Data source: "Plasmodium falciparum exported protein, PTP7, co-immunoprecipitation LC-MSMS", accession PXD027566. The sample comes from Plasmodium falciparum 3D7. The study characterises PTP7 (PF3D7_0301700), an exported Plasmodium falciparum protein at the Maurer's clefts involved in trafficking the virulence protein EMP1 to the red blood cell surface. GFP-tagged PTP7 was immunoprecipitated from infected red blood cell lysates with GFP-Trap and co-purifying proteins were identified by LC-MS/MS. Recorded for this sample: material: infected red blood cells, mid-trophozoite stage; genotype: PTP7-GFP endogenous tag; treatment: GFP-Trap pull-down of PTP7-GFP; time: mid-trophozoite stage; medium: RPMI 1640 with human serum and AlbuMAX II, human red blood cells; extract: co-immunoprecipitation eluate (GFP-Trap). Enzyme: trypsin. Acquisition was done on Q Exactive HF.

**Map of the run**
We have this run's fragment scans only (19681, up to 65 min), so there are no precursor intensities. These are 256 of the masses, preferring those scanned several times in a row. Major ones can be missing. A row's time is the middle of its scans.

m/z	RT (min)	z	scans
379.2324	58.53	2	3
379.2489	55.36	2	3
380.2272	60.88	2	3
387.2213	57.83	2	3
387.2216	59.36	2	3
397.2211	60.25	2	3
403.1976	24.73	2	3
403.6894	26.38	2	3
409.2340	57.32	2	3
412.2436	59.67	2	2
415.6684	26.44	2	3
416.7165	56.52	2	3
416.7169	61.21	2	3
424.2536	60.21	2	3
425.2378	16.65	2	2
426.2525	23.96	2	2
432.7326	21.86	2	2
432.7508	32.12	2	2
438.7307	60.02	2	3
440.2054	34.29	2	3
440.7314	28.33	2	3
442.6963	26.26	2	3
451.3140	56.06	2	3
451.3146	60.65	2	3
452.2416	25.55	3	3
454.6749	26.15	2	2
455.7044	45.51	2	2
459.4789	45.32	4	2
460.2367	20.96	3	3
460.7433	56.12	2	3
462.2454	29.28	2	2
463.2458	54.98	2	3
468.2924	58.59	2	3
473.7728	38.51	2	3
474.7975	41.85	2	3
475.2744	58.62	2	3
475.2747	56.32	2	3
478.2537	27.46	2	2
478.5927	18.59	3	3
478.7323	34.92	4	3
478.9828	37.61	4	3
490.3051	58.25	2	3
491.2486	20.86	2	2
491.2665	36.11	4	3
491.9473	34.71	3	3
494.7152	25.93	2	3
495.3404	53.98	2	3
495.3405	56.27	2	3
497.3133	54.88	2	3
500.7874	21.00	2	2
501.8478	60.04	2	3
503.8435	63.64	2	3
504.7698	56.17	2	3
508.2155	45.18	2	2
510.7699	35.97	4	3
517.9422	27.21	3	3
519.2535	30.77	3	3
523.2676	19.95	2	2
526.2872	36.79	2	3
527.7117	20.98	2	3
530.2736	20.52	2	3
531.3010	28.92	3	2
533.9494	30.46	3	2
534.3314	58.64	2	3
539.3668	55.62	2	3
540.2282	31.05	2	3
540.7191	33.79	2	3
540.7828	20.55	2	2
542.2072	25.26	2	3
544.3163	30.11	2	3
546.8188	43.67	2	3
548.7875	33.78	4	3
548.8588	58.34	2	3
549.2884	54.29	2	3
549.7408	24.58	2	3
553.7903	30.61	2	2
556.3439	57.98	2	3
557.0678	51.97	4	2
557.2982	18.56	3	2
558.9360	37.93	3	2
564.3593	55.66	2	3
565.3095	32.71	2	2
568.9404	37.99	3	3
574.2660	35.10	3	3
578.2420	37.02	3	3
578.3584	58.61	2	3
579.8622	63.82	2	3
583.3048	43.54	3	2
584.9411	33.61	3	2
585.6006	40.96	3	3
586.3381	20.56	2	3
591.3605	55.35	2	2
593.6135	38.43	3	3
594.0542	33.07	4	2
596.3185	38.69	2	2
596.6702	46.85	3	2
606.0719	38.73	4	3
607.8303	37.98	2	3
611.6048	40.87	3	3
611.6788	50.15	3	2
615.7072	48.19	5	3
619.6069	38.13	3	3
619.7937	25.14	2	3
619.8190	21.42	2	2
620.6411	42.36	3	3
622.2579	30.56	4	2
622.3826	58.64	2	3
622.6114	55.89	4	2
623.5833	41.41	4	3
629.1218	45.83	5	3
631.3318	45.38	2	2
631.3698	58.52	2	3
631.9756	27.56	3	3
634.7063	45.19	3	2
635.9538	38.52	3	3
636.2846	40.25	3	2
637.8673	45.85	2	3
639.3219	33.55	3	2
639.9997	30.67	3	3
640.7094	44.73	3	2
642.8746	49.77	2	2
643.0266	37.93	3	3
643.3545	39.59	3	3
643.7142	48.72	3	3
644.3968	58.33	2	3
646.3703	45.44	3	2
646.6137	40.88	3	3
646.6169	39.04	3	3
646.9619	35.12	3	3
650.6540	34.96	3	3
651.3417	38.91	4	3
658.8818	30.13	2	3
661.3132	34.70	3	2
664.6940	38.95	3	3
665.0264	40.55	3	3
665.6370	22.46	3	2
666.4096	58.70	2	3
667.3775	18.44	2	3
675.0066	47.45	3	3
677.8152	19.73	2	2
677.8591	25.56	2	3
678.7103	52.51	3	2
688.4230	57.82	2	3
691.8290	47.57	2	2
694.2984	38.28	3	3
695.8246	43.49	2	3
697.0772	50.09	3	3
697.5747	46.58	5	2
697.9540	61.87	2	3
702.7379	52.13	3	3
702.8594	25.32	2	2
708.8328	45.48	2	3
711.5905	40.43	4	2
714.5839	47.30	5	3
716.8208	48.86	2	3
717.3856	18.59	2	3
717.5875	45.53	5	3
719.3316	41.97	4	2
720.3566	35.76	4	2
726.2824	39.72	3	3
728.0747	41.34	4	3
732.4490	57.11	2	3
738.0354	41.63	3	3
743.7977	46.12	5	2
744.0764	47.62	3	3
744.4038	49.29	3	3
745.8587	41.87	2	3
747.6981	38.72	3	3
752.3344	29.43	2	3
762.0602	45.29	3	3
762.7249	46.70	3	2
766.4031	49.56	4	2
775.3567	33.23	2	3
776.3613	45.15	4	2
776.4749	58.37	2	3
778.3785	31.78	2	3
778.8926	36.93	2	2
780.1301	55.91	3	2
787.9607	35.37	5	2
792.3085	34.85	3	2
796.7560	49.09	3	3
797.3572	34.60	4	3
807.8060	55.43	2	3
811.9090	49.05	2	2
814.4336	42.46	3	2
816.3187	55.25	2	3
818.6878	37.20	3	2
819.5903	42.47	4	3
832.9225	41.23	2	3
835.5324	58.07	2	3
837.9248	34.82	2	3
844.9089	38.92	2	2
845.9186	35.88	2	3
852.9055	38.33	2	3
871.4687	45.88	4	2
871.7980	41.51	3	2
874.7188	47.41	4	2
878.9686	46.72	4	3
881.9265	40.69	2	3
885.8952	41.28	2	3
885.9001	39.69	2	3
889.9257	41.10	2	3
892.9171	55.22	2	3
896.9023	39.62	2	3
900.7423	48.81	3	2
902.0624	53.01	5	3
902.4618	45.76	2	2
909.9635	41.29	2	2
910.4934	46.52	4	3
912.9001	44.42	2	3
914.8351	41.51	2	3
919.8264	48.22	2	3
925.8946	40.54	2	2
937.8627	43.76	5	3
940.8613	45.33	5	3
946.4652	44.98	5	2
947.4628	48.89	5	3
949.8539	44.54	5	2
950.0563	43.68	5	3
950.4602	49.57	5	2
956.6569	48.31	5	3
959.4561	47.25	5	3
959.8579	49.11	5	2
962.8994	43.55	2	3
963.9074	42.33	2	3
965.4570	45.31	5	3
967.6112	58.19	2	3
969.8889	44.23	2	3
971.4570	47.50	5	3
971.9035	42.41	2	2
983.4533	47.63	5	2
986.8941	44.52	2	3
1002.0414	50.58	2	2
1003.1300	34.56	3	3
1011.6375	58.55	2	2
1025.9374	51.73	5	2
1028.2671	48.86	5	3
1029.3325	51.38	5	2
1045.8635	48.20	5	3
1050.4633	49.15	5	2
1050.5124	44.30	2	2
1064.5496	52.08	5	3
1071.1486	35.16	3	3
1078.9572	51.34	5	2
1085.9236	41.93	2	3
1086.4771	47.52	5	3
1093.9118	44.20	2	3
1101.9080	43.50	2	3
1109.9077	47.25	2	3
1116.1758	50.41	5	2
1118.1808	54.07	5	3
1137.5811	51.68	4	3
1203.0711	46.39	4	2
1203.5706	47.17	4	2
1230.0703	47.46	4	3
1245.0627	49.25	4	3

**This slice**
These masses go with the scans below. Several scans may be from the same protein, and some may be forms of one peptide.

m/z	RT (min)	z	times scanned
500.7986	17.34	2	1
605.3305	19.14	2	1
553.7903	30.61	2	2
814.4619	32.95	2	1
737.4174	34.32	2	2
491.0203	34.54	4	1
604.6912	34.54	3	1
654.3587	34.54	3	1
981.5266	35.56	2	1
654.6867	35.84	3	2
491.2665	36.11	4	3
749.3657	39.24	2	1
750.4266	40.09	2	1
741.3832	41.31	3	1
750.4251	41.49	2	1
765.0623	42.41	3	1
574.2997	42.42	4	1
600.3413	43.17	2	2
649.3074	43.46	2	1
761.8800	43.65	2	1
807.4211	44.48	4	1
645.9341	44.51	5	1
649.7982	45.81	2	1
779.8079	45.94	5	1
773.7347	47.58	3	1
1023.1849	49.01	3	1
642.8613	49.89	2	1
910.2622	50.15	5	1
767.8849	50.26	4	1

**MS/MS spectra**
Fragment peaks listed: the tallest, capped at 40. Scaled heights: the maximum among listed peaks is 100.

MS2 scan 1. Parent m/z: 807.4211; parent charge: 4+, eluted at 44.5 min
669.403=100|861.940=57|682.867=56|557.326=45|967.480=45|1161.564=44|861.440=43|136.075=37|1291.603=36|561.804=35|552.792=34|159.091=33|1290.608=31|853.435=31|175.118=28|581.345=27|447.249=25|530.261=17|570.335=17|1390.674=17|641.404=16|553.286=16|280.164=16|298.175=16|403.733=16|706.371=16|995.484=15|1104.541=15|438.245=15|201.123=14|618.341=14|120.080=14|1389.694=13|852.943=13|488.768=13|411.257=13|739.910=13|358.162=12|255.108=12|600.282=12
Identified fragments:
  175.118 y1 +R
  706.371 y6
  853.435 y7 +F
  967.480 y8 +N
  1104.541 y9 +H
  1161.564 y10 +G
  1290.608 y11 +E
  570.335 b5
  669.403 b6 +V
  403.733 b7++ +H
  447.249 b8++ +S
  561.804 b10++ +TQ
  618.341 b11++ +I
  682.867 b12++ +E
  861.440 b15++ +IED
  438.245 b8-H2O++
  488.768 b9-H2O++
  552.792 b10-H2O++
  553.286 b10-NH3++
  641.404 a6
  201.123 internal-LS
  358.162 internal-IED
  120.080 imm. F
  861.940 b15++ M+1
  1291.603 y11 M+1
Suggested sequence: RNLSVVHSTQIEIEDIVEGHNFSETLTR with an M+3 precursor (probable)
Source protein: Endoplasmic reticulum chaperone BIP (PF3D7_0917900, Q8I2X4)

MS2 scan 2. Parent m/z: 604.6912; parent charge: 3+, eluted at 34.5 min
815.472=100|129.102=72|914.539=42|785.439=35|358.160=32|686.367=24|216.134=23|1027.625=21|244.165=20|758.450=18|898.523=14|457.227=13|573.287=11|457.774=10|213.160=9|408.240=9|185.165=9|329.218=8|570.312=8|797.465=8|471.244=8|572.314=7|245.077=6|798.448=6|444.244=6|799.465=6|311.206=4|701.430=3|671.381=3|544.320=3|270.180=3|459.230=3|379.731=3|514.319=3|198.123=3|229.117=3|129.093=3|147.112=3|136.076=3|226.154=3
Identified fragments:
  147.112 y1 +K
  244.165 y2 +P
  701.430 y6
  758.450 y7 +G
  379.731 y7++
  815.472 y8 +G
  408.240 y8++
  914.539 y9 +V
  457.774 y9++
  1027.625 y10 +L
  514.319 y10++
  216.134 b2 +SK
  329.218 b3 +I
  444.244 b4 +D
  573.287 b5 +E
  686.367 b6 +I
  785.439 b7 +V
  898.523 b8 +L
  129.102 y1-H2O
  226.154 y2-H2O
  797.465 y8-H2O
  798.448 y8-NH3
  198.123 b2-H2O
  311.206 b3-H2O
  185.165 internal-IV-CO
  213.160 internal-IV
  229.117 internal-ID
  245.077 internal-DE
  270.180 internal-LVG
  358.160 internal-IDE
  457.227 internal-DEIV
  471.244 internal-IDEI
Suggested sequence: SKIDEIVLVGGSTRIPK (confident)
Source protein: Endoplasmic reticulum chaperone BIP (PF3D7_0917900, Q8I2X4)

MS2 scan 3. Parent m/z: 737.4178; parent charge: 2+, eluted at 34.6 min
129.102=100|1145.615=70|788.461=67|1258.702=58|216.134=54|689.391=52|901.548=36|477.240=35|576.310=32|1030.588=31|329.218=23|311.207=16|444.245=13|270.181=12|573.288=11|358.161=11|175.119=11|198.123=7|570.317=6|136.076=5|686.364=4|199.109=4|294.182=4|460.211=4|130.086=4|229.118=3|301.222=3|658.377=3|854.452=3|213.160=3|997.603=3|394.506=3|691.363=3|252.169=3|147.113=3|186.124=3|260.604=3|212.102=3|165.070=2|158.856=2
Compared with scan 2, this peptide measures about 338.23 Da lighter. Recurring here: that scan's b2, b3, b4, b5 and b6. Moved by the same mass: that scan's y8 to 477.240 (y5 here), y9 to 576.310 (y6 here), y10 to 689.391 (y7 here).
Identified fragments:
  175.119 y1 +R
  477.240 y5
  576.310 y6 +V
  689.391 y7 +L
  788.461 y8 +V
  901.548 y9 +I
  1030.588 y10 +E
  1145.615 y11 +D
  1258.702 y12 +I
  216.134 b2 +SK
  329.218 b3 +I
  444.245 b4 +D
  573.288 b5 +E
  686.364 b6 +I
  460.211 y5-NH3
  198.123 b2-H2O
  199.109 b2-NH3
  311.207 b3-H2O
  301.222 a3
  658.377 a6
  213.160 internal-IV
  229.118 internal-ID
  270.181 internal-LVG
  358.161 internal-IDE
Suggested sequence: SKIDEIVLVGGSTR (confident)
Source protein: Endoplasmic reticulum chaperone BIP (PF3D7_0917900, Q8I2X4)

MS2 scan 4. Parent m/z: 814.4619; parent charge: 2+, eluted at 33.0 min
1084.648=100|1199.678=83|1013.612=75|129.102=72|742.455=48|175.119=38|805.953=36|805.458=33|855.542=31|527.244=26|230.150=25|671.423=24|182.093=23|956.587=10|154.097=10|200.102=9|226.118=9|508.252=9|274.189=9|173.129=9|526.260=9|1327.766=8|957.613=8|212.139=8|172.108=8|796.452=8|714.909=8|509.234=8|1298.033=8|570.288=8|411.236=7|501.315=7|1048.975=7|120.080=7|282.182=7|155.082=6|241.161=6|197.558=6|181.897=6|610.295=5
Identified fragments:
  175.119 y1 +R
  274.189 y2 +V
  501.315 y4 +NI
  671.423 y6 +GL
  742.455 y7 +A
  855.542 y8 +I
  956.587 y9 +T
  1013.612 y10 +G
  1084.648 y11 +A
  1199.678 y12 +D
  1327.766 y13 +K
  714.909 y14++ +T
  200.102 b2 +QA
  182.093 b2-H2O
  411.236 b4-H2O
  526.260 b5-H2O
  527.244 b5-NH3
  172.108 a2
  805.458 precursor-H2O++
  805.953 precursor-NH3++
  212.139 internal-TK-H2O
  230.150 internal-TK
Suggested sequence: QATKDAGTIAGLNIVR (probable)
Source protein: Endoplasmic reticulum chaperone BIP (PF3D7_0917900, Q8I2X4)

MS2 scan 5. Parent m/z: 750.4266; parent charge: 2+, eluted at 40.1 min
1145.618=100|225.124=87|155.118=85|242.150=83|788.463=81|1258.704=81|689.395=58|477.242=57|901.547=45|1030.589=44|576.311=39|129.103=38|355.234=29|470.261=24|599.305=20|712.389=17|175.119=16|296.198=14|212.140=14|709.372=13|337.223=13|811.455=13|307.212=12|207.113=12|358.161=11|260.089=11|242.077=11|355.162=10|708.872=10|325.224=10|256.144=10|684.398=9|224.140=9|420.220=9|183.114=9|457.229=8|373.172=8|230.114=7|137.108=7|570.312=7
Relative to scan 3, the neutral mass is about 26.02 Da heavier. Recurring here: scan 3's y5, y6, y7, y8, y9, y10, y11 and y12. Moved by the same mass: that scan's b2 to 242.150, b3 to 355.234, b4 to 470.261, b5 to 599.305, b6 to 712.389.
Identified fragments:
  175.119 y1 +R
  420.220 y4 +GST
  477.242 y5 +G
  576.311 y6 +V
  689.395 y7 +L
  788.463 y8 +V
  901.547 y9 +I
  1030.589 y10 +E
  1145.618 y11 +D
  1258.704 y12 +I
  242.150 b2 +(+26.02)-SK
  355.234 b3 +I
  470.261 b4 +D
  599.305 b5 +E
  712.389 b6 +I
  811.455 b7 +V
  224.140 b2-H2O
  225.124 b2-NH3
  337.223 b3-H2O
  684.398 a6
  358.161 internal-IDE
  457.229 internal-DEIV
Suggested sequence: (+26.02)-SKIDEIVLVGGSTR (likely)
Source protein: Endoplasmic reticulum chaperone BIP (PF3D7_0917900, Q8I2X4), if the peptide is right

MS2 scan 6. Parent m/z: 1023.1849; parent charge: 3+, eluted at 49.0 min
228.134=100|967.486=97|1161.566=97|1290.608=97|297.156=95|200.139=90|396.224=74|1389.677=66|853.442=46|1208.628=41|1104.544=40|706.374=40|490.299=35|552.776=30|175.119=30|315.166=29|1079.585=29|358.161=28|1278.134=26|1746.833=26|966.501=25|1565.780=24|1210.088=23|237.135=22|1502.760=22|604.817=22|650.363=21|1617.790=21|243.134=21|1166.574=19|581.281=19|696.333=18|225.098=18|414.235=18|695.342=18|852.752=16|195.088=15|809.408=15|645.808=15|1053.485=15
Identified fragments:
  175.119 y1 +R
  490.299 y4 +TLT
  706.374 y6 +SE
  853.442 y7 +F
  967.486 y8 +N
  1104.544 y9 +H
  552.776 y9++
  1161.566 y10 +G
  581.281 y10++
  1290.608 y11 +E
  645.808 y11++
  1389.677 y12 +V
  695.342 y12++
  1502.760 y13 +I
  1617.790 y14 +D
  1746.833 y15 +E
  1278.134 y22++
  228.134 b2 +NL
  315.166 b3 +S
  414.235 b4 +V
  650.363 b6 +VH
  966.501 b9 +STQ
  1079.585 b10 +I
  1208.628 b11 +E
  604.817 b11++
  1565.780 b14 +IED
  297.156 b3-H2O
  396.224 b4-H2O
  200.139 a2
  195.088 internal-GH
  225.098 internal-HS
  237.135 internal-VH
  243.134 internal-IE
  358.161 internal-IED
Suggested sequence: NLSVVHSTQIEIEDIVEGHNFSETLTR (confident)
Source protein: Endoplasmic reticulum chaperone BIP (PF3D7_0917900, Q8I2X4)

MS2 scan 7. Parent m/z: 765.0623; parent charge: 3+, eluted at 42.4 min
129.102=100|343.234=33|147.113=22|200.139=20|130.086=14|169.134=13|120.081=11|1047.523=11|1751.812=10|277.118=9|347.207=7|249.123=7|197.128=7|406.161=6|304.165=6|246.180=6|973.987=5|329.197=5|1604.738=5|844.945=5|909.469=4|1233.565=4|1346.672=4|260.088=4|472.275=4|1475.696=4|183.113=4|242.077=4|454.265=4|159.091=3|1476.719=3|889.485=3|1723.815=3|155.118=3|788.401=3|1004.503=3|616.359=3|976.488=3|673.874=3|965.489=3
Identified fragments:
  147.113 y1 +K
  246.180 y2 +V
  343.234 y3 +P
  472.275 y4 +E
  616.359 y10++
  673.874 y11++ +D
  788.401 y13++ +ND
  844.945 y14++ +L
  909.469 y15++ +E
  973.987 y16++ +E
  1047.523 y17++ +F
  200.139 b2 +AK
  347.207 b3 +F
  129.102 y1-H2O
  130.086 y1-NH3
  454.265 y4-H2O
  183.113 b2-NH3
  329.197 b3-H2O
  169.134 internal-PV-CO
  197.128 internal-PV
  249.123 internal-FE-CO
  277.118 internal-FE
  406.161 internal-FEE
  120.081 imm. F
Suggested sequence: AKFEELNDDLFRETLEPVK (confident)
Source protein: Endoplasmic reticulum chaperone BIP (PF3D7_0917900, Q8I2X4)

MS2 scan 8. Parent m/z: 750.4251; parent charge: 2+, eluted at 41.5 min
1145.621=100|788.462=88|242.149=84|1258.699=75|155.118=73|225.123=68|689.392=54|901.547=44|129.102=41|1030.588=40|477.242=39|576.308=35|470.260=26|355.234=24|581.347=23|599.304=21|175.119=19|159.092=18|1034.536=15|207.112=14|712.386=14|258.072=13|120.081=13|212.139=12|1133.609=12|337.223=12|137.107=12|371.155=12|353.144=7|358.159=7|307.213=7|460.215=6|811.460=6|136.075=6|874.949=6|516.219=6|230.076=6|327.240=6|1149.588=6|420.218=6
Against scan 3, the neutral mass is about 26.01 Da heavier. The peaks in common include that scan's y5, y6, y7, y8, y9, y10, y11 and y12. Shifted by that mass: scan 3's b2 to 242.149, b3 to 355.234, b4 to 470.260, b5 to 599.304, b6 to 712.386.
Identified fragments:
  175.119 y1 +R
  420.218 y4 +GST
  477.242 y5 +G
  576.308 y6 +V
  689.392 y7 +L
  788.462 y8 +V
  901.547 y9 +I
  1030.588 y10 +E
  1145.621 y11 +D
  1258.699 y12 +I
  242.149 b2 +(+26.02)-SK
  355.234 b3 +I
  470.260 b4 +D
  599.304 b5 +E
  712.386 b6 +I
  811.460 b7 +V
  460.215 y5-NH3
  225.123 b2-NH3
  337.223 b3-H2O
  327.240 a3
  358.159 internal-IDE
Suggested sequence: (+26.02)-SKIDEIVLVGGSTR (likely)
Source protein: Endoplasmic reticulum chaperone BIP (PF3D7_0917900, Q8I2X4), if the peptide is right

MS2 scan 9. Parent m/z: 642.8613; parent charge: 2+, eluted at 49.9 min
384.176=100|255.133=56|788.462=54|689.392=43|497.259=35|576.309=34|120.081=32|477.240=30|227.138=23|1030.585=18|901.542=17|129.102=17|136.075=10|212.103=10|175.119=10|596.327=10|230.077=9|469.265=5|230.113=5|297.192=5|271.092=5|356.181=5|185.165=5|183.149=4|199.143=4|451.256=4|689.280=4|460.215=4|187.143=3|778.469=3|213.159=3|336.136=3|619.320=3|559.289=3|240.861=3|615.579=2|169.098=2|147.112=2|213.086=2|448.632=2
Compared with scan 3, this peptide measures about 189.11 Da lighter. Recurring here: scan 3's y1, y5, y6, y7, y8, y9 and y10. Moved by the same mass: that scan's b4 to 255.133 (b2 here), b5 to 384.176 (b3 here), b6 to 497.259 (b4 here).
Identified fragments:
  175.119 y1 +R
  477.240 y5
  576.309 y6 +V
  689.392 y7 +L
  788.462 y8 +V
  901.542 y9 +I
  1030.585 y10 +E
  255.133 b2 +(+26.02)-ID
  384.176 b3 +E
  497.259 b4 +I
  596.327 b5 +V
  460.215 y5-NH3
  227.138 a2
  356.181 a3
  469.265 a4
  185.165 internal-IV-CO
  213.159 internal-IV
Suggested sequence: (+26.02)-IDEIVLVGGSTR (probable)
Source protein: Endoplasmic reticulum chaperone BIP (PF3D7_0917900, Q8I2X4)

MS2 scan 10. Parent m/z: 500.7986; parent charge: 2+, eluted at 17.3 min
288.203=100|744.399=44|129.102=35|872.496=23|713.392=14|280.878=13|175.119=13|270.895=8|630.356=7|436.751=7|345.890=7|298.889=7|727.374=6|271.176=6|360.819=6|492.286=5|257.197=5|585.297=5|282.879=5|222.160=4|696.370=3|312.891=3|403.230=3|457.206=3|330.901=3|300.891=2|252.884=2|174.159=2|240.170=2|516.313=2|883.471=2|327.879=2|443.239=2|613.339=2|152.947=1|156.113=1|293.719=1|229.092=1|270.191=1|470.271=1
Identified fragments:
  175.119 y1 +R
  288.203 y2 +L
  403.230 y3 +D
  516.313 y4 +I
  630.356 y5 +N
  744.399 y6 +N
  872.496 y7 +K
  436.751 y7++
  257.197 b2 +KK
  713.392 b6
  270.191 y2-H2O
  271.176 y2-NH3
  727.374 y6-NH3
  240.170 b2-NH3
  696.370 b6-NH3
  492.286 precursor-NH3++
  229.092 internal-NN
  457.206 internal-NNID
  470.271 internal-KNNI
Suggested sequence: KKNNIDLR (confident)
Source protein: Endoplasmic reticulum chaperone BIP (PF3D7_0917900, Q8I2X4)

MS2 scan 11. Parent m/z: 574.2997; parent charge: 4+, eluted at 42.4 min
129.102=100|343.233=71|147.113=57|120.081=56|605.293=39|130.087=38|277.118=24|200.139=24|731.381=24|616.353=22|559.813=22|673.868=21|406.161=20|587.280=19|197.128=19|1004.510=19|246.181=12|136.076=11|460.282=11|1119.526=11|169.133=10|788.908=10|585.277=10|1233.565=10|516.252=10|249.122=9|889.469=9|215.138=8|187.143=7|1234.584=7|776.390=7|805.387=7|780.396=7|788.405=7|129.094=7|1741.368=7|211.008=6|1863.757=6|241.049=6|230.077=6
Identified fragments:
  147.113 y1 +K
  246.181 y2 +V
  343.233 y3 +P
  559.813 y9++
  616.353 y10++ +L
  673.868 y11++ +D
  731.381 y12++ +D
  788.405 y13++ +N
  200.139 b2 +AK
  605.293 b5 +FEE
  129.102 y1-H2O
  130.087 y1-NH3
  587.280 b5-H2O
  169.133 internal-PV-CO
  187.143 internal-TL-CO
  197.128 internal-PV
  215.138 internal-TL
  230.077 internal-ND
  249.122 internal-FE-CO
  277.118 internal-FE
  406.161 internal-FEE
  120.081 imm. F
  788.908 y13++ M+1
Suggested sequence: AKFEELNDDLFRETLEPVK with an M+1 precursor (confident)
Source protein: Endoplasmic reticulum chaperone BIP (PF3D7_0917900, Q8I2X4)

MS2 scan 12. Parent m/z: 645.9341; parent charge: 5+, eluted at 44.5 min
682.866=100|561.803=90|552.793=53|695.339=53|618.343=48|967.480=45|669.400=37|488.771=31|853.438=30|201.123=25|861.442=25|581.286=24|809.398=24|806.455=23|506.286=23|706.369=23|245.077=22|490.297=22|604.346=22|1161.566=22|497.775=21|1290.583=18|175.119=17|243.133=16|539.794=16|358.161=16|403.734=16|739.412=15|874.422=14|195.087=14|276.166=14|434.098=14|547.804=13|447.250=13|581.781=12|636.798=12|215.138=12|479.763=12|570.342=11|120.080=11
Identified fragments:
  175.119 y1 +R
  276.166 y2 +T
  490.297 y4 +TL
  706.369 y6 +SE
  853.438 y7 +F
  967.480 y8 +N
  1161.566 y10 +GH
  581.286 y10++
  695.339 y12++ +VE
  809.398 y14++ +DI
  669.400 b6
  806.455 b7 +H
  403.734 b7++
  447.250 b8++ +S
  497.775 b9++ +T
  561.803 b10++ +Q
  618.343 b11++ +I
  682.866 b12++ +E
  739.412 b13++ +I
  861.442 b15++ +ED
  636.798 y11-H2O++
  488.771 b9-H2O++
  552.793 b10-H2O++
  195.087 internal-GH
  201.123 internal-LS
  215.138 internal-TL
  243.133 internal-IE
  245.077 internal-ED
  358.161 internal-IED
  120.080 imm. F
Suggested sequence: RNLSVVHSTQIEIEDIVEGHNFSETLTR with an M+2 precursor (confident)
Source protein: Endoplasmic reticulum chaperone BIP (PF3D7_0917900, Q8I2X4)

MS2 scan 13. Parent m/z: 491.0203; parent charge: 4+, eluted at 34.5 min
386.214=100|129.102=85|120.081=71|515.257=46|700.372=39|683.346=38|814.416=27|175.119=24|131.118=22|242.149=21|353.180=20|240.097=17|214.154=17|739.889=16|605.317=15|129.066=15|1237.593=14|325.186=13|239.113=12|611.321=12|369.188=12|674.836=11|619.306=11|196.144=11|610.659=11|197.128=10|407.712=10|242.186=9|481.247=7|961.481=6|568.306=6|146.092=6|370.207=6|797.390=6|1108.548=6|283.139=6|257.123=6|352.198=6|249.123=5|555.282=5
Identified fragments:
  175.119 y1 +R
  386.214 y3 +PN
  515.257 y4 +E
  700.372 y6 +GK
  814.416 y7 +N
  407.712 y7++
  961.481 y8 +F
  481.247 y8++
  1108.548 y9 +F
  1237.593 y10 +E
  619.306 y10++
  683.346 y11++ +K
  739.889 y12++ +I
  242.149 b2 +IQ
  370.207 b3 +Q
  369.188 y3-NH3
  249.123 y4-H2O++
  797.390 y7-NH3
  674.836 y11-NH3++
  352.198 b3-H2O
  353.180 b3-NH3
  214.154 a2
  242.186 internal-IK
  257.123 internal-QQ
  120.081 imm. F
Suggested sequence: IQQIIKEFFNGKEPNR (confident)
Source protein: Endoplasmic reticulum chaperone BIP (PF3D7_0917900, Q8I2X4)

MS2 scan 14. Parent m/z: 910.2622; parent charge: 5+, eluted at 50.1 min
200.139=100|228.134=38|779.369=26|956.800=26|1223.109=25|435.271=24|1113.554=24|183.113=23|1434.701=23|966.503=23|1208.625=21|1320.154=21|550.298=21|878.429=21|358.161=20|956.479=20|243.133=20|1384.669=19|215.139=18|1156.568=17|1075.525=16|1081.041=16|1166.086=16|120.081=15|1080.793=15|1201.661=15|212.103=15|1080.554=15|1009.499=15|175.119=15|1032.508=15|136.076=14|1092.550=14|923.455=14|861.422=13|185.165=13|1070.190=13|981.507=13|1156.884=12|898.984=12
Identified fragments:
  175.119 y1 +R
  435.271 y3 +LF
  550.298 y4 +D
  779.369 y6 +ND
  1092.550 y18++
  1166.086 y19++ +F
  1223.109 y20++ +N
  861.422 y21+++ +H
  1320.154 y22++ +G
  1384.669 y23++ +E
  923.455 y23+++
  956.479 y24+++ +V
  1032.508 y26+++ +DI
  1075.525 y27+++ +E
  228.134 b2 +NL
  966.503 b9
  1208.625 b11 +IE
  200.139 a2
  215.139 internal-TL
  243.133 internal-IE
  358.161 internal-IED
  120.081 imm. F
Suggested sequence: NLSVVHSTQIEIEDIVEGHNFSETLTRAKFEELNDDLFR with an M+2 precursor (probable)
Source protein: Endoplasmic reticulum chaperone BIP (PF3D7_0917900, Q8I2X4)

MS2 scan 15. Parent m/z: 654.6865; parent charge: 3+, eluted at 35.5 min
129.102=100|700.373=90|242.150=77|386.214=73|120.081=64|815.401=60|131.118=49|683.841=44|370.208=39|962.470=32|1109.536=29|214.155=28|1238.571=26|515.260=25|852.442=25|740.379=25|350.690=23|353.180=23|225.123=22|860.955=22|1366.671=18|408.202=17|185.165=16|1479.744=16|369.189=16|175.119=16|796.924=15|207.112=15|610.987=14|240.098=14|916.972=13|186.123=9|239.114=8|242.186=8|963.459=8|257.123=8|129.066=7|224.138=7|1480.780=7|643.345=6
Against scan 13, the neutral mass is about 0.99 Da heavier. The peaks in common include scan 13's b2, b3, y1, y3, y4 and y6. Moved by the same mass, divided by the ion's charge: scan 13's y7 to 815.401, y7++ to 408.202, y8 to 962.470, y9 to 1109.536, y10 to 1238.571.
Identified fragments:
  175.119 y1 +R
  386.214 y3 +PN
  515.260 y4 +E
  643.345 y5 +K
  700.373 y6 +G
  350.690 y6++
  815.401 y7 +N(+0.98)
  408.202 y7++
  962.470 y8 +F
  1109.536 y9 +F
  1238.571 y10 +E
  1366.671 y11 +K
  683.841 y11++
  1479.744 y12 +I
  740.379 y12++
  796.924 y13++ +I
  860.955 y14++ +Q
  242.150 b2 +IQ
  370.208 b3 +Q
  369.189 y3-NH3
  852.442 y14-NH3++
  224.138 b2-H2O
  225.123 b2-NH3
  353.180 b3-NH3
  214.155 a2
  186.123 internal-GK
  242.186 internal-IK
  257.123 internal-QQ
  120.081 imm. F
Suggested sequence: IQQIIKEFFN(+0.98)GKEPNR (confident)
Source protein: Endoplasmic reticulum chaperone BIP (PF3D7_0917900, Q8I2X4)

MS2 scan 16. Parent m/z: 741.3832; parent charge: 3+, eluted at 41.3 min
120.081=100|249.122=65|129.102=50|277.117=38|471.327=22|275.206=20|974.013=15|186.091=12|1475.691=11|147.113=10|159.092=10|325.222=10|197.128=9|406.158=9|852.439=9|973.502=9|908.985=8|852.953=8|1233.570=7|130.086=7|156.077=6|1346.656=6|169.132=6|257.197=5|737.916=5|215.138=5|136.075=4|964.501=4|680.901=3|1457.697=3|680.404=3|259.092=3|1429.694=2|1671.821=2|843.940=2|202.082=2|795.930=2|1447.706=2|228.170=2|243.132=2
Identified fragments:
  147.113 y1 +K
  275.206 y2 +K
  471.327 y4 +PV
  680.404 y11++
  737.916 y12++ +D
  852.439 y14++ +ND
  908.985 y15++ +L
  973.502 y16++ +E
  277.117 b2 +FE
  406.158 b3 +E
  129.102 y1-H2O
  130.086 y1-NH3
  257.197 y2-H2O
  843.940 y14-NH3++
  964.501 y16-H2O++
  249.122 a2
  169.132 internal-PV-CO
  197.128 internal-PV
  215.138 internal-TL
  228.170 internal-VK
  243.132 internal-EL
  259.092 internal-EE
  325.222 internal-PVK
  120.081 imm. F
  680.901 y11++ M+1
Suggested sequence: FEELNDDLFRETLEPVKK (probable)
Source protein: Endoplasmic reticulum chaperone BIP (PF3D7_0917900, Q8I2X4)

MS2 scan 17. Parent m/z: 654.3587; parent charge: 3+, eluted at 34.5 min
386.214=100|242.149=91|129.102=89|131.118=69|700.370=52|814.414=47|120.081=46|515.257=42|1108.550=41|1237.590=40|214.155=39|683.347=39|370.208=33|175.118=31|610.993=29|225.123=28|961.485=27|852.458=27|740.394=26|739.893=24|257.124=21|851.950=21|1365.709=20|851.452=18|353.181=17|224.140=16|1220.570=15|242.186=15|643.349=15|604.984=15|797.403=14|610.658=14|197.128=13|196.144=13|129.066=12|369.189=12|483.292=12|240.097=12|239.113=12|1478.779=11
The same neutral mass as scan 13, at another charge and at about the same time. Recurring here: that scan's y4, y6, y7, y8, y9, y10, y11++ and y12++.
Identified fragments:
  175.118 y1 +R
  386.214 y3 +PN
  515.257 y4 +E
  643.349 y5 +K
  700.370 y6 +G
  814.414 y7 +N
  961.485 y8 +F
  1108.550 y9 +F
  1237.590 y10 +E
  683.347 y11++ +K
  1478.779 y12 +I
  739.893 y12++
  242.149 b2 +IQ
  370.208 b3 +Q
  483.292 b4 +I
  369.189 y3-NH3
  1220.570 y10-NH3
  851.452 y14-H2O++
  851.950 y14-NH3++
  224.140 b2-H2O
  225.123 b2-NH3
  353.181 b3-NH3
  214.155 a2
  242.186 internal-IK
  257.124 internal-QQ
  120.081 imm. F
  740.394 y12++ M+1
  852.458 y14-NH3++ M+1
Suggested sequence: IQQIIKEFFNGKEPNR (confident)
Source protein: Endoplasmic reticulum chaperone BIP (PF3D7_0917900, Q8I2X4)

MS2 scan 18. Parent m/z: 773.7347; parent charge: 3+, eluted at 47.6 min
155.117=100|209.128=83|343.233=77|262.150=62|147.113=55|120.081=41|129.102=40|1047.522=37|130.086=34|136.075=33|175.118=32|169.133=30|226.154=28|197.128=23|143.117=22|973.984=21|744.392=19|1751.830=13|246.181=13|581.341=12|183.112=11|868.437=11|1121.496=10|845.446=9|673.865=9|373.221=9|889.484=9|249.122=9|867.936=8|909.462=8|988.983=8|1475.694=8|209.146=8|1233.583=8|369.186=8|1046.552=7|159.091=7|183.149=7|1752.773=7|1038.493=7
Against scan 7, the neutral mass is about 26.02 Da heavier. Shared peaks include scan 7's y1, y2, y3, y11++, y15++, y16++ and y17++. Shifted by that mass: scan 7's b2 to 226.154, b3 to 373.221.
Identified fragments:
  147.113 y1 +K
  246.181 y2 +V
  343.233 y3 +P
  673.865 y11++
  909.462 y15++
  973.984 y16++ +E
  1047.522 y17++ +F
  226.154 b2 +(+26.02)-AK
  373.221 b3 +F
  744.392 b6 +EEL
  988.983 b16++
  129.102 y1-H2O
  130.086 y1-NH3
  209.128 b2-NH3
  169.133 internal-PV-CO
  197.128 internal-PV
  120.081 imm. F
Suggested sequence: (+26.02)-AKFEELNDDLFRETLEPVK (probable)
Source protein: Endoplasmic reticulum chaperone BIP (PF3D7_0917900, Q8I2X4)

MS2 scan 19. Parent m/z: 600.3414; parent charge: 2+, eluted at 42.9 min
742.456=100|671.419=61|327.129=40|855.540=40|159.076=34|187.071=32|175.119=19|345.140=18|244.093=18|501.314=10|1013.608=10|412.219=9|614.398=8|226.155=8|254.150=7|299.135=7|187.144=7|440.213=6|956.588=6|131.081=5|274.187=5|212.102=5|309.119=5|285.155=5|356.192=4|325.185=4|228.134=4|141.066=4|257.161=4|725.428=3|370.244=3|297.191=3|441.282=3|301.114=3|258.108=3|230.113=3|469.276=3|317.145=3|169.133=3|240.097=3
Compared with scan 4, the neutral mass is about 428.24 Da lighter. Recurring here: that scan's y1, y2, y4, y6, y7, y8, y9 and y10.
Identified fragments:
  175.119 y1 +R
  274.187 y2 +V
  501.314 y4 +NI
  614.398 y5 +L
  671.419 y6 +G
  742.456 y7 +A
  855.540 y8 +I
  956.588 y9 +T
  1013.608 y10 +G
  187.071 b2 +DA
  244.093 b3 +G
  345.140 b4 +T
  257.161 y2-NH3
  370.244 y3-NH3
  725.428 y7-NH3
  327.129 b4-H2O
  440.213 b5-H2O
  159.076 a2
  317.145 a4
  212.102 internal-AGT-H2O
  228.134 internal-LN
  230.113 internal-AGT
  285.155 internal-GLN
  356.192 internal-AGLN
Suggested sequence: DAGTIAGLNIVR (confident)
Source protein: Endoplasmic reticulum chaperone BIP (PF3D7_0917900, Q8I2X4)

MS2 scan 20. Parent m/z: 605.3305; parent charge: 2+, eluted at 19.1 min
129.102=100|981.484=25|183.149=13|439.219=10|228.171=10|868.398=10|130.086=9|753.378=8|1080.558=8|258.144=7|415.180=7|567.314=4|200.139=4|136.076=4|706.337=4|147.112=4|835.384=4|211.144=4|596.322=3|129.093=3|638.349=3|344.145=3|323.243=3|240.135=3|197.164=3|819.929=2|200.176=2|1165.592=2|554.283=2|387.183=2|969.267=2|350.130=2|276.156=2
Identified fragments:
  147.112 y1 +K
  276.156 y2 +E
  439.219 y3 +Y
  567.314 y4 +K
  638.349 y5 +A
  753.378 y6 +D
  868.398 y7 +D
  981.484 y8 +L
  1080.558 y9 +V
  228.171 b2 +KV
  129.102 y1-H2O
  130.086 y1-NH3
  258.144 y2-H2O
  211.144 b2-NH3
  323.243 b3-H2O
  554.283 b5-NH3
  200.176 a2
  596.322 precursor-NH3++
  200.139 internal-AK
  344.145 internal-LDD
  415.180 internal-LDDA
  136.076 imm. Y
Suggested sequence: KVLDDAKYEK with an M+1 precursor (confident)
Source protein: Endoplasmic reticulum chaperone BIP (PF3D7_0917900, Q8I2X4)

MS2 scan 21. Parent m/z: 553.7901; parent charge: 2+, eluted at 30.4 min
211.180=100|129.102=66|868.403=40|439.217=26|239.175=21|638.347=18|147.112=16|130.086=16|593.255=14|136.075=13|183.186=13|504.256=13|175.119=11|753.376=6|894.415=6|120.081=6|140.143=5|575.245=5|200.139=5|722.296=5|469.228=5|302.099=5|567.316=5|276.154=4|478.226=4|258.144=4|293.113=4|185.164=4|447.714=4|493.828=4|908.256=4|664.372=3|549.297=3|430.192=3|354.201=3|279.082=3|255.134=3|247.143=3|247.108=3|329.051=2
Identified fragments:
  147.112 y1 +K
  276.154 y2 +E
  439.217 y3 +Y
  567.316 y4 +K
  638.347 y5 +A
  753.376 y6 +D
  868.403 y7 +D
  239.175 b2 +(+26.02)-VL
  354.201 b3 +D
  469.228 b4 +D
  129.102 y1-H2O
  130.086 y1-NH3
  258.144 y2-H2O
  549.297 y4-H2O
  211.180 a2
  200.139 internal-AK
  293.113 internal-YE
  302.099 internal-DDA
  430.192 internal-DDAK
  478.226 internal-DAKY
  136.075 imm. Y
Suggested sequence: (+26.02)-VLDDAKYEK (likely)
Source protein: Endoplasmic reticulum chaperone BIP (PF3D7_0917900, Q8I2X4), if the peptide is right

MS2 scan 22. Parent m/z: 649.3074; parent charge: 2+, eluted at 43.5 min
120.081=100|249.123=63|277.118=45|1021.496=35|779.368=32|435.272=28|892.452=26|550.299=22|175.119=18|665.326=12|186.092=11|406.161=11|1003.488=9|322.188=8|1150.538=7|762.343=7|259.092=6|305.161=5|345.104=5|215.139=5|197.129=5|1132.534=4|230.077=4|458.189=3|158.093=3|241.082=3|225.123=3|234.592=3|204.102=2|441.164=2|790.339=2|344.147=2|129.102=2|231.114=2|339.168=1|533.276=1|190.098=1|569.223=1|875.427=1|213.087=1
Identified fragments:
  175.119 y1 +R
  322.188 y2 +F
  435.272 y3 +L
  550.299 y4 +D
  665.326 y5 +D
  779.368 y6 +N
  892.452 y7 +L
  1021.496 y8 +E
  1150.538 y9 +E
  277.118 b2 +FE
  406.161 b3 +E
  158.093 y1-NH3
  305.161 y2-NH3
  533.276 y4-NH3
  762.343 y6-NH3
  875.427 y7-NH3
  1003.488 y8-H2O
  1132.534 y9-H2O
  249.123 a2
  230.077 internal-ND
  241.082 internal-EE-H2O
  259.092 internal-EE
  344.147 internal-DDL
  345.104 internal-NDD
  458.189 internal-LNDD
  120.081 imm. F
Suggested sequence: FEELNDDLFR (confident)
Source protein: Endoplasmic reticulum chaperone BIP (PF3D7_0917900, Q8I2X4)

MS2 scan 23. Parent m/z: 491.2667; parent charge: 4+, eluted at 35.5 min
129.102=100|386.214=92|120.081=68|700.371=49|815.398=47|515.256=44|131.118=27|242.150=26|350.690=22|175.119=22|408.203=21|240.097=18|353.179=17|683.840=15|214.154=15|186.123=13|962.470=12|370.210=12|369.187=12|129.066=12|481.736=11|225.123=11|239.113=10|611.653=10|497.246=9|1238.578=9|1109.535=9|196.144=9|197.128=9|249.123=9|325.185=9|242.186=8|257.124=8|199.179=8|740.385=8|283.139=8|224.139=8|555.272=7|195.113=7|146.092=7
The same neutral mass as scan 15, at another charge and at about the same time. Shared peaks include scan 15's y6++, y7, y7++, y8, y9, y10, y11++ and y12++.
Identified fragments:
  175.119 y1 +R
  386.214 y3 +PN
  515.256 y4 +E
  700.371 y6 +GK
  350.690 y6++
  815.398 y7 +N(+0.98)
  408.203 y7++
  962.470 y8 +F
  481.736 y8++
  1109.535 y9 +F
  555.272 y9++
  1238.578 y10 +E
  683.840 y11++ +K
  740.385 y12++ +I
  242.150 b2 +IQ
  370.210 b3 +Q
  369.187 y3-NH3
  497.246 y4-H2O
  249.123 y4-H2O++
  224.139 b2-H2O
  225.123 b2-NH3
  353.179 b3-NH3
  214.154 a2
  186.123 internal-GK
  242.186 internal-IK
  257.124 internal-QQ
  120.081 imm. F
Suggested sequence: IQQIIKEFFN(+0.98)GKEPNR (confident)
Source protein: Endoplasmic reticulum chaperone BIP (PF3D7_0917900, Q8I2X4)

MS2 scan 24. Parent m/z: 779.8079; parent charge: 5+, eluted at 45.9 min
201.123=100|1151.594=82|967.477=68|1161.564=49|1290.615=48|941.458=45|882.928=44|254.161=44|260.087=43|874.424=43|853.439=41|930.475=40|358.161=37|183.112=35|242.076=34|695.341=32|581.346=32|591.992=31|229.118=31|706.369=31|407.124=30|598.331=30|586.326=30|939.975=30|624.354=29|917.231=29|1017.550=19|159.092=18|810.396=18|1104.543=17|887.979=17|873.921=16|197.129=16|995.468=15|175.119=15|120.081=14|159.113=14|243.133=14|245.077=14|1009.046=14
Identified fragments:
  175.119 y1 +R
  706.369 y6
  853.439 y7 +F
  967.477 y8 +N
  1104.543 y9 +H
  1161.564 y10 +G
  1290.615 y11 +E
  695.341 y12++ +V
  873.921 y15++ +EDI
  229.118 b2 +EV
  358.161 b3 +E
  1017.550 b18++
  887.979 b16-NH3++
  1009.046 b18-NH3++
  201.123 a2
  243.133 internal-EI
  245.077 internal-ED
  120.081 imm. F
  874.424 y15++ M+1
Suggested sequence: EVEIAKRNLSVVHSTQIEIEDIVEGHNFSETLTR with an M+2 precursor (probable)
Source protein: Endoplasmic reticulum chaperone BIP (PF3D7_0917900, Q8I2X4)

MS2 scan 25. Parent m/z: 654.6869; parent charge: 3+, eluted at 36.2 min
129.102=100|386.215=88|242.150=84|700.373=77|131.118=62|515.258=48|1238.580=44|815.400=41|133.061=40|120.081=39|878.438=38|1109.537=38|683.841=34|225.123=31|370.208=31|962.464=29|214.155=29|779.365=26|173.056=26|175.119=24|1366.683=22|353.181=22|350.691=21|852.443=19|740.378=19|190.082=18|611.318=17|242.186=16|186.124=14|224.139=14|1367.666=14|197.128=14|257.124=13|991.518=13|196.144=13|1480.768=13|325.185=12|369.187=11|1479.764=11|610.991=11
Same neutral mass as scan 23, at another charge. Shared peaks include scan 23's y6, y6++, y7, y8, y9, y10, y11++ and y12++.
Identified fragments:
  175.119 y1 +R
  386.215 y3 +PN
  515.258 y4 +E
  700.373 y6 +GK
  350.691 y6++
  815.400 y7 +N(+0.98)
  962.464 y8 +F
  1109.537 y9 +F
  1238.580 y10 +E
  1366.683 y11 +K
  683.841 y11++
  1479.764 y12 +I
  740.378 y12++
  242.150 b2 +IQ
  370.208 b3 +Q
  369.187 y3-NH3
  852.443 y14-NH3++
  224.139 b2-H2O
  225.123 b2-NH3
  353.181 b3-NH3
  214.155 a2
  173.056 internal-N(+0.98)G
  186.124 internal-GK
  242.186 internal-IK
  257.124 internal-QQ
  120.081 imm. F
  1480.768 y12 M+1
Suggested sequence: IQQIIKEFFN(+0.98)GKEPNR (confident)
Source protein: Endoplasmic reticulum chaperone BIP (PF3D7_0917900, Q8I2X4)

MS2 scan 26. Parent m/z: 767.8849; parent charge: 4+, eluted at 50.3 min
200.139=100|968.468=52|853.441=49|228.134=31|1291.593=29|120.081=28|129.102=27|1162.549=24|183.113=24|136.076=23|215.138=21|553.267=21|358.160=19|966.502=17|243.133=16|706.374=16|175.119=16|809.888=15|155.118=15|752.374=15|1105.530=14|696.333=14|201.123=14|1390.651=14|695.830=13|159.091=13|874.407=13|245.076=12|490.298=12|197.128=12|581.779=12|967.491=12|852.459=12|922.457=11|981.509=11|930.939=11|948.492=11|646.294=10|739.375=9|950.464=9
Against scan 6, this peptide measures about 0.98 Da heavier. Shared peaks include that scan's b2, b9, y1, y4, y6 and y7. Moved by the same mass, divided by the ion's charge: that scan's y8 to 968.468, y9 to 1105.530, y9++ to 553.267, y10 to 1162.549, y10++ to 581.779.
Identified fragments:
  175.119 y1 +R
  490.298 y4 +TLT
  706.374 y6 +SE
  853.441 y7 +F
  968.468 y8 +N(+0.98)
  1105.530 y9 +H
  553.267 y9++
  1162.549 y10 +G
  581.779 y10++
  1291.593 y11 +E
  646.294 y11++
  1390.651 y12 +V
  695.830 y12++
  752.374 y13++ +I
  809.888 y14++ +D
  874.407 y15++ +E
  228.134 b2 +NL
  966.502 b9
  739.375 b20+++
  950.464 y8-H2O
  948.492 b9-H2O
  200.139 a2
  183.113 internal-LS-H2O
  197.128 internal-TL-H2O
  201.123 internal-LS
  215.138 internal-TL
  243.133 internal-IE
  245.076 internal-ED
  358.160 internal-IED
  120.081 imm. F
  696.333 y12++ M+1
Suggested sequence: NLSVVHSTQIEIEDIVEGHN(+0.98)FSETLTR (confident)
Source protein: Endoplasmic reticulum chaperone BIP (PF3D7_0917900, Q8I2X4)

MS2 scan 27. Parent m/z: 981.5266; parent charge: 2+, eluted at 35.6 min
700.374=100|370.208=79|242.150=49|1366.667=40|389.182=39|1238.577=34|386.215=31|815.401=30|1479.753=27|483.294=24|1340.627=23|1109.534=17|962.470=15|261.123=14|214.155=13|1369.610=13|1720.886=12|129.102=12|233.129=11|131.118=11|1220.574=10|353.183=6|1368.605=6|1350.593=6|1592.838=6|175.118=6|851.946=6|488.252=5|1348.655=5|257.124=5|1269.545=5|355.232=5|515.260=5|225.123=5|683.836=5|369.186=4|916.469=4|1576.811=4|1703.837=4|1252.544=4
Same neutral mass as scan 25, in a different charge state. The peaks in common include scan 25's y6, y7, y8, y9, y10, y11, y11++ and y12.
Identified fragments:
  175.118 y1 +R
  386.215 y3 +PN
  515.260 y4 +E
  700.374 y6 +GK
  815.401 y7 +N(+0.98)
  962.470 y8 +F
  1109.534 y9 +F
  1238.577 y10 +E
  1366.667 y11 +K
  683.836 y11++
  1479.753 y12 +I
  1592.838 y13 +I
  1720.886 y14 +Q
  242.150 b2 +IQ
  370.208 b3 +Q
  483.294 b4 +I
  1576.811 b13
  369.186 y3-NH3
  1220.574 y10-H2O
  1348.655 y11-H2O
  851.946 y14-H2O++
  916.469 y15-NH3++
  225.123 b2-NH3
  353.183 b3-NH3
  214.155 a2
  257.124 internal-QQ
  355.232 internal-QII
Suggested sequence: IQQIIKEFFN(+0.98)GKEPNR (confident)
Source protein: Endoplasmic reticulum chaperone BIP (PF3D7_0917900, Q8I2X4)

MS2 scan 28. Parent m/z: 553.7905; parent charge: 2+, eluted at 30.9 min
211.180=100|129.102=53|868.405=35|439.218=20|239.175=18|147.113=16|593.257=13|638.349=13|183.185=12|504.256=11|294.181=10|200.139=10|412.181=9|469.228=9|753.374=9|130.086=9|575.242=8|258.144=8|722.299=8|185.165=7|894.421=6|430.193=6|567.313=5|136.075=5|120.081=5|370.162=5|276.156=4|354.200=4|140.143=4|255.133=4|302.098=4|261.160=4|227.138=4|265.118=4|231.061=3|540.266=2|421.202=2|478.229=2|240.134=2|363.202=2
Identified fragments:
  147.113 y1 +K
  276.156 y2 +E
  439.218 y3 +Y
  567.313 y4 +K
  638.349 y5 +A
  753.374 y6 +D
  868.405 y7 +D
  239.175 b2 +(+26.02)-VL
  354.200 b3 +D
  469.228 b4 +D
  540.266 b5 +A
  129.102 y1-H2O
  130.086 y1-NH3
  258.144 y2-H2O
  421.202 y3-H2O
  211.180 a2
  200.139 internal-AK
  231.061 internal-DD
  302.098 internal-DDA
  363.202 internal-AKY
  430.193 internal-DDAK
  478.229 internal-DAKY
  136.075 imm. Y
Suggested sequence: (+26.02)-VLDDAKYEK (likely)
Source protein: Endoplasmic reticulum chaperone BIP (PF3D7_0917900, Q8I2X4), if the peptide is right

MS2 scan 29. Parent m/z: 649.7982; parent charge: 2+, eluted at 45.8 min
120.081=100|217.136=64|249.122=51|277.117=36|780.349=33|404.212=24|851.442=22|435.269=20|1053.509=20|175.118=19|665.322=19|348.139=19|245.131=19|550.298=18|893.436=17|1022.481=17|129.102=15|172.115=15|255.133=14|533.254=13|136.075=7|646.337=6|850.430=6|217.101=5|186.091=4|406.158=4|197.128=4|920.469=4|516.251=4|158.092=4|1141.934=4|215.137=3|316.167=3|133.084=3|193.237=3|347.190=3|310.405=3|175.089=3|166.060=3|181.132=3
Against scan 22, the neutral mass is about 0.98 Da heavier. Shared peaks include scan 22's b2, b3, y1, y3, y4 and y5. Moved by the same mass: scan 22's y6 to 780.349, y7 to 893.436, y8 to 1022.481.
Identified fragments:
  175.118 y1 +R
  435.269 y3 +LF
  550.298 y4 +D
  665.322 y5 +D
  780.349 y6 +N(+0.98)
  893.436 y7 +L
  1022.481 y8 +E
  277.117 b2 +FE
  406.158 b3 +E
  158.092 y1-NH3
  249.122 a2
  120.081 imm. F
Suggested sequence: FEELN(+0.98)DDLFR (confident)
Source protein: Endoplasmic reticulum chaperone BIP (PF3D7_0917900, Q8I2X4)

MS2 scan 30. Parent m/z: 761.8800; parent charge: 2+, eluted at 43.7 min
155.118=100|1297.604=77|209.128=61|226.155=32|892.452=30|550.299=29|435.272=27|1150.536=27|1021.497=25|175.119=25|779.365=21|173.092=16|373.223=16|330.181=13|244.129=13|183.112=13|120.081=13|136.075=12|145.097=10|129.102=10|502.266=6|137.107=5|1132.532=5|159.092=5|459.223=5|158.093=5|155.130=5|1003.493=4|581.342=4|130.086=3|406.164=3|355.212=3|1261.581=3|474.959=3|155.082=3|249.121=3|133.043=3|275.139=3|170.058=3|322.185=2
Compared with scan 22, the neutral mass is about 225.15 Da heavier. Shared peaks include scan 22's y1, y2, y3, y4, y6, y7, y8 and y9. Moved by the same mass: that scan's b2 to 502.266 (b4 here).
Identified fragments:
  175.119 y1 +R
  322.185 y2 +F
  435.272 y3 +L
  550.299 y4 +D
  779.365 y6 +ND
  892.452 y7 +L
  1021.497 y8 +E
  1150.536 y9 +E
  1297.604 y10 +F
  226.155 b2 +(+26.02)-AK
  373.223 b3 +F
  502.266 b4 +E
  158.093 y1-NH3
  1132.532 y9-H2O
  209.128 b2-NH3
  355.212 b3-H2O
  406.164 internal-FEE
  120.081 imm. F
Suggested sequence: (+26.02)-AKFEELNDDLFR (probable)
Source protein: Endoplasmic reticulum chaperone BIP (PF3D7_0917900, Q8I2X4)

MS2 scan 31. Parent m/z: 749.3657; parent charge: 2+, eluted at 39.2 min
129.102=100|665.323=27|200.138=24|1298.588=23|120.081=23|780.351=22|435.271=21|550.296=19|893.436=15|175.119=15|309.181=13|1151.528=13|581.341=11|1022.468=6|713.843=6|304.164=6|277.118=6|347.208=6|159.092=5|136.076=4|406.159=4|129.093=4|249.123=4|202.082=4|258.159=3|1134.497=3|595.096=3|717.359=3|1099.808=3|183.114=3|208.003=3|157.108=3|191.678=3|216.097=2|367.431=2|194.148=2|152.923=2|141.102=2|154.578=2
Against scan 29, this peptide measures about 199.13 Da heavier. The peaks in common include that scan's y1, y3, y4, y5, y6, y7 and y8.
Identified fragments:
  175.119 y1 +R
  435.271 y3 +LF
  550.296 y4 +D
  665.323 y5 +D
  780.351 y6 +N(+0.98)
  893.436 y7 +L
  1022.468 y8 +E
  1151.528 y9 +E
  1298.588 y10 +F
  713.843 y11++ +K
  200.138 b2 +AK
  347.208 b3 +F
  157.108 y1-H2O
  1134.497 y9-NH3
  183.114 b2-NH3
  249.123 internal-FE-CO
  277.118 internal-FE
  406.159 internal-FEE
  120.081 imm. F
Suggested sequence: AKFEELN(+0.98)DDLFR (confident)
Source protein: Endoplasmic reticulum chaperone BIP (PF3D7_0917900, Q8I2X4)

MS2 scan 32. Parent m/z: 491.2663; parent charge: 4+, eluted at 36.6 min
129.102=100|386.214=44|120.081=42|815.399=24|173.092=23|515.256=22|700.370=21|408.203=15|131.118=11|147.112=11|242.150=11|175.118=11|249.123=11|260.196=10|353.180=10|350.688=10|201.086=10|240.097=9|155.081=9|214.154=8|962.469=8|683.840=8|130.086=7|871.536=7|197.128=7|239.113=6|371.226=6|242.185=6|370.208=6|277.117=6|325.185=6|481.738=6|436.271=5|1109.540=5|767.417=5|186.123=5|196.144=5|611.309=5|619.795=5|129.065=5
The same neutral mass as scan 15, at another charge. Shared peaks include scan 15's y4, y6, y6++, y7, y7++, y8, y9 and y11++.
Identified fragments:
  175.118 y1 +R
  386.214 y3 +PN
  515.256 y4 +E
  700.370 y6 +GK
  350.688 y6++
  815.399 y7 +N(+0.98)
  408.203 y7++
  962.469 y8 +F
  481.738 y8++
  1109.540 y9 +F
  619.795 y10++ +E
  683.840 y11++ +K
  242.150 b2 +IQ
  370.208 b3 +Q
  353.180 b3-NH3
  214.154 a2
  186.123 internal-GK
  242.185 internal-IK
  249.123 internal-EF-CO
  277.117 internal-EF
  371.226 internal-IKE
  120.081 imm. F
Suggested sequence: IQQIIKEFFN(+0.98)GKEPNR (confident)
Source protein: Endoplasmic reticulum chaperone BIP (PF3D7_0917900, Q8I2X4)

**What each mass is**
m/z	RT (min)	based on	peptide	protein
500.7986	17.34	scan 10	KKNNIDLR	Endoplasmic reticulum chaperone BIP (Q8I2X4)
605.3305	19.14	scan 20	KVLDDAKYEK with an M+1 precursor	Endoplasmic reticulum chaperone BIP (Q8I2X4)
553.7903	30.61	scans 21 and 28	(+26.02)-VLDDAKYEK (uncertain)	Endoplasmic reticulum chaperone BIP (Q8I2X4), if the peptide is right
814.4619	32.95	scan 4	QATKDAGTIAGLNIVR	Endoplasmic reticulum chaperone BIP (Q8I2X4)
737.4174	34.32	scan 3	SKIDEIVLVGGSTR	Endoplasmic reticulum chaperone BIP (Q8I2X4)
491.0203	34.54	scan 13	IQQIIKEFFNGKEPNR	Endoplasmic reticulum chaperone BIP (Q8I2X4)
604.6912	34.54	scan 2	SKIDEIVLVGGSTRIPK	Endoplasmic reticulum chaperone BIP (Q8I2X4)
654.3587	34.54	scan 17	IQQIIKEFFNGKEPNR	Endoplasmic reticulum chaperone BIP (Q8I2X4)
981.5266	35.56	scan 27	IQQIIKEFFN(+0.98)GKEPNR	Endoplasmic reticulum chaperone BIP (Q8I2X4)
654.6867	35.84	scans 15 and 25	IQQIIKEFFN(+0.98)GKEPNR	Endoplasmic reticulum chaperone BIP (Q8I2X4)
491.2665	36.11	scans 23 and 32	IQQIIKEFFN(+0.98)GKEPNR	Endoplasmic reticulum chaperone BIP (Q8I2X4)
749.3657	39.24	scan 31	AKFEELN(+0.98)DDLFR	Endoplasmic reticulum chaperone BIP (Q8I2X4)
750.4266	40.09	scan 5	(+26.02)-SKIDEIVLVGGSTR (uncertain)	Endoplasmic reticulum chaperone BIP (Q8I2X4), if the peptide is right
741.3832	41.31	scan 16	FEELNDDLFRETLEPVKK	Endoplasmic reticulum chaperone BIP (Q8I2X4)
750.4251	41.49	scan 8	(+26.02)-SKIDEIVLVGGSTR (uncertain)	Endoplasmic reticulum chaperone BIP (Q8I2X4), if the peptide is right
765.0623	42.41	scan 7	AKFEELNDDLFRETLEPVK	Endoplasmic reticulum chaperone BIP (Q8I2X4)
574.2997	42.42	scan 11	AKFEELNDDLFRETLEPVK with an M+1 precursor	Endoplasmic reticulum chaperone BIP (Q8I2X4)
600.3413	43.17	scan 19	DAGTIAGLNIVR	Endoplasmic reticulum chaperone BIP (Q8I2X4)
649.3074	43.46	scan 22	FEELNDDLFR	Endoplasmic reticulum chaperone BIP (Q8I2X4)
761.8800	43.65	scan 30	(+26.02)-AKFEELNDDLFR	Endoplasmic reticulum chaperone BIP (Q8I2X4)
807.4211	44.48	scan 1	RNLSVVHSTQIEIEDIVEGHNFSETLTR with an M+3 precursor	Endoplasmic reticulum chaperone BIP (Q8I2X4)
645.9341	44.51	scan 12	RNLSVVHSTQIEIEDIVEGHNFSETLTR with an M+2 precursor	Endoplasmic reticulum chaperone BIP (Q8I2X4)
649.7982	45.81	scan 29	FEELN(+0.98)DDLFR	Endoplasmic reticulum chaperone BIP (Q8I2X4)
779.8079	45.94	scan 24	EVEIAKRNLSVVHSTQIEIEDIVEGHNFSETLTR with an M+2 precursor	Endoplasmic reticulum chaperone BIP (Q8I2X4)
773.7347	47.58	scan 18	(+26.02)-AKFEELNDDLFRETLEPVK	Endoplasmic reticulum chaperone BIP (Q8I2X4)
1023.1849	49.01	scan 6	NLSVVHSTQIEIEDIVEGHNFSETLTR	Endoplasmic reticulum chaperone BIP (Q8I2X4)
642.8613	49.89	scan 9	(+26.02)-IDEIVLVGGSTR	Endoplasmic reticulum chaperone BIP (Q8I2X4)
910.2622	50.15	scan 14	NLSVVHSTQIEIEDIVEGHNFSETLTRAKFEELNDDLFR with an M+2 precursor	Endoplasmic reticulum chaperone BIP (Q8I2X4)
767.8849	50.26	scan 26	NLSVVHSTQIEIEDIVEGHN(+0.98)FSETLTR	Endoplasmic reticulum chaperone BIP (Q8I2X4)

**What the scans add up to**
- Scans 1, 2, 3, 4, 6, 7, 9, 10, 11, 12, 13, 14, 15, 16, 17, 18, 19, 20, 22, 23, 24, 25, 26, 27, 29, 30, 31 and 32: 16 peptides of Endoplasmic reticulum chaperone BIP (PF3D7_0917900, Q8I2X4). These scans cover residues 180-195, 269-276 and 288-383 of its 652 residues. Scans 5, 8, 21 and 28 may belong here too.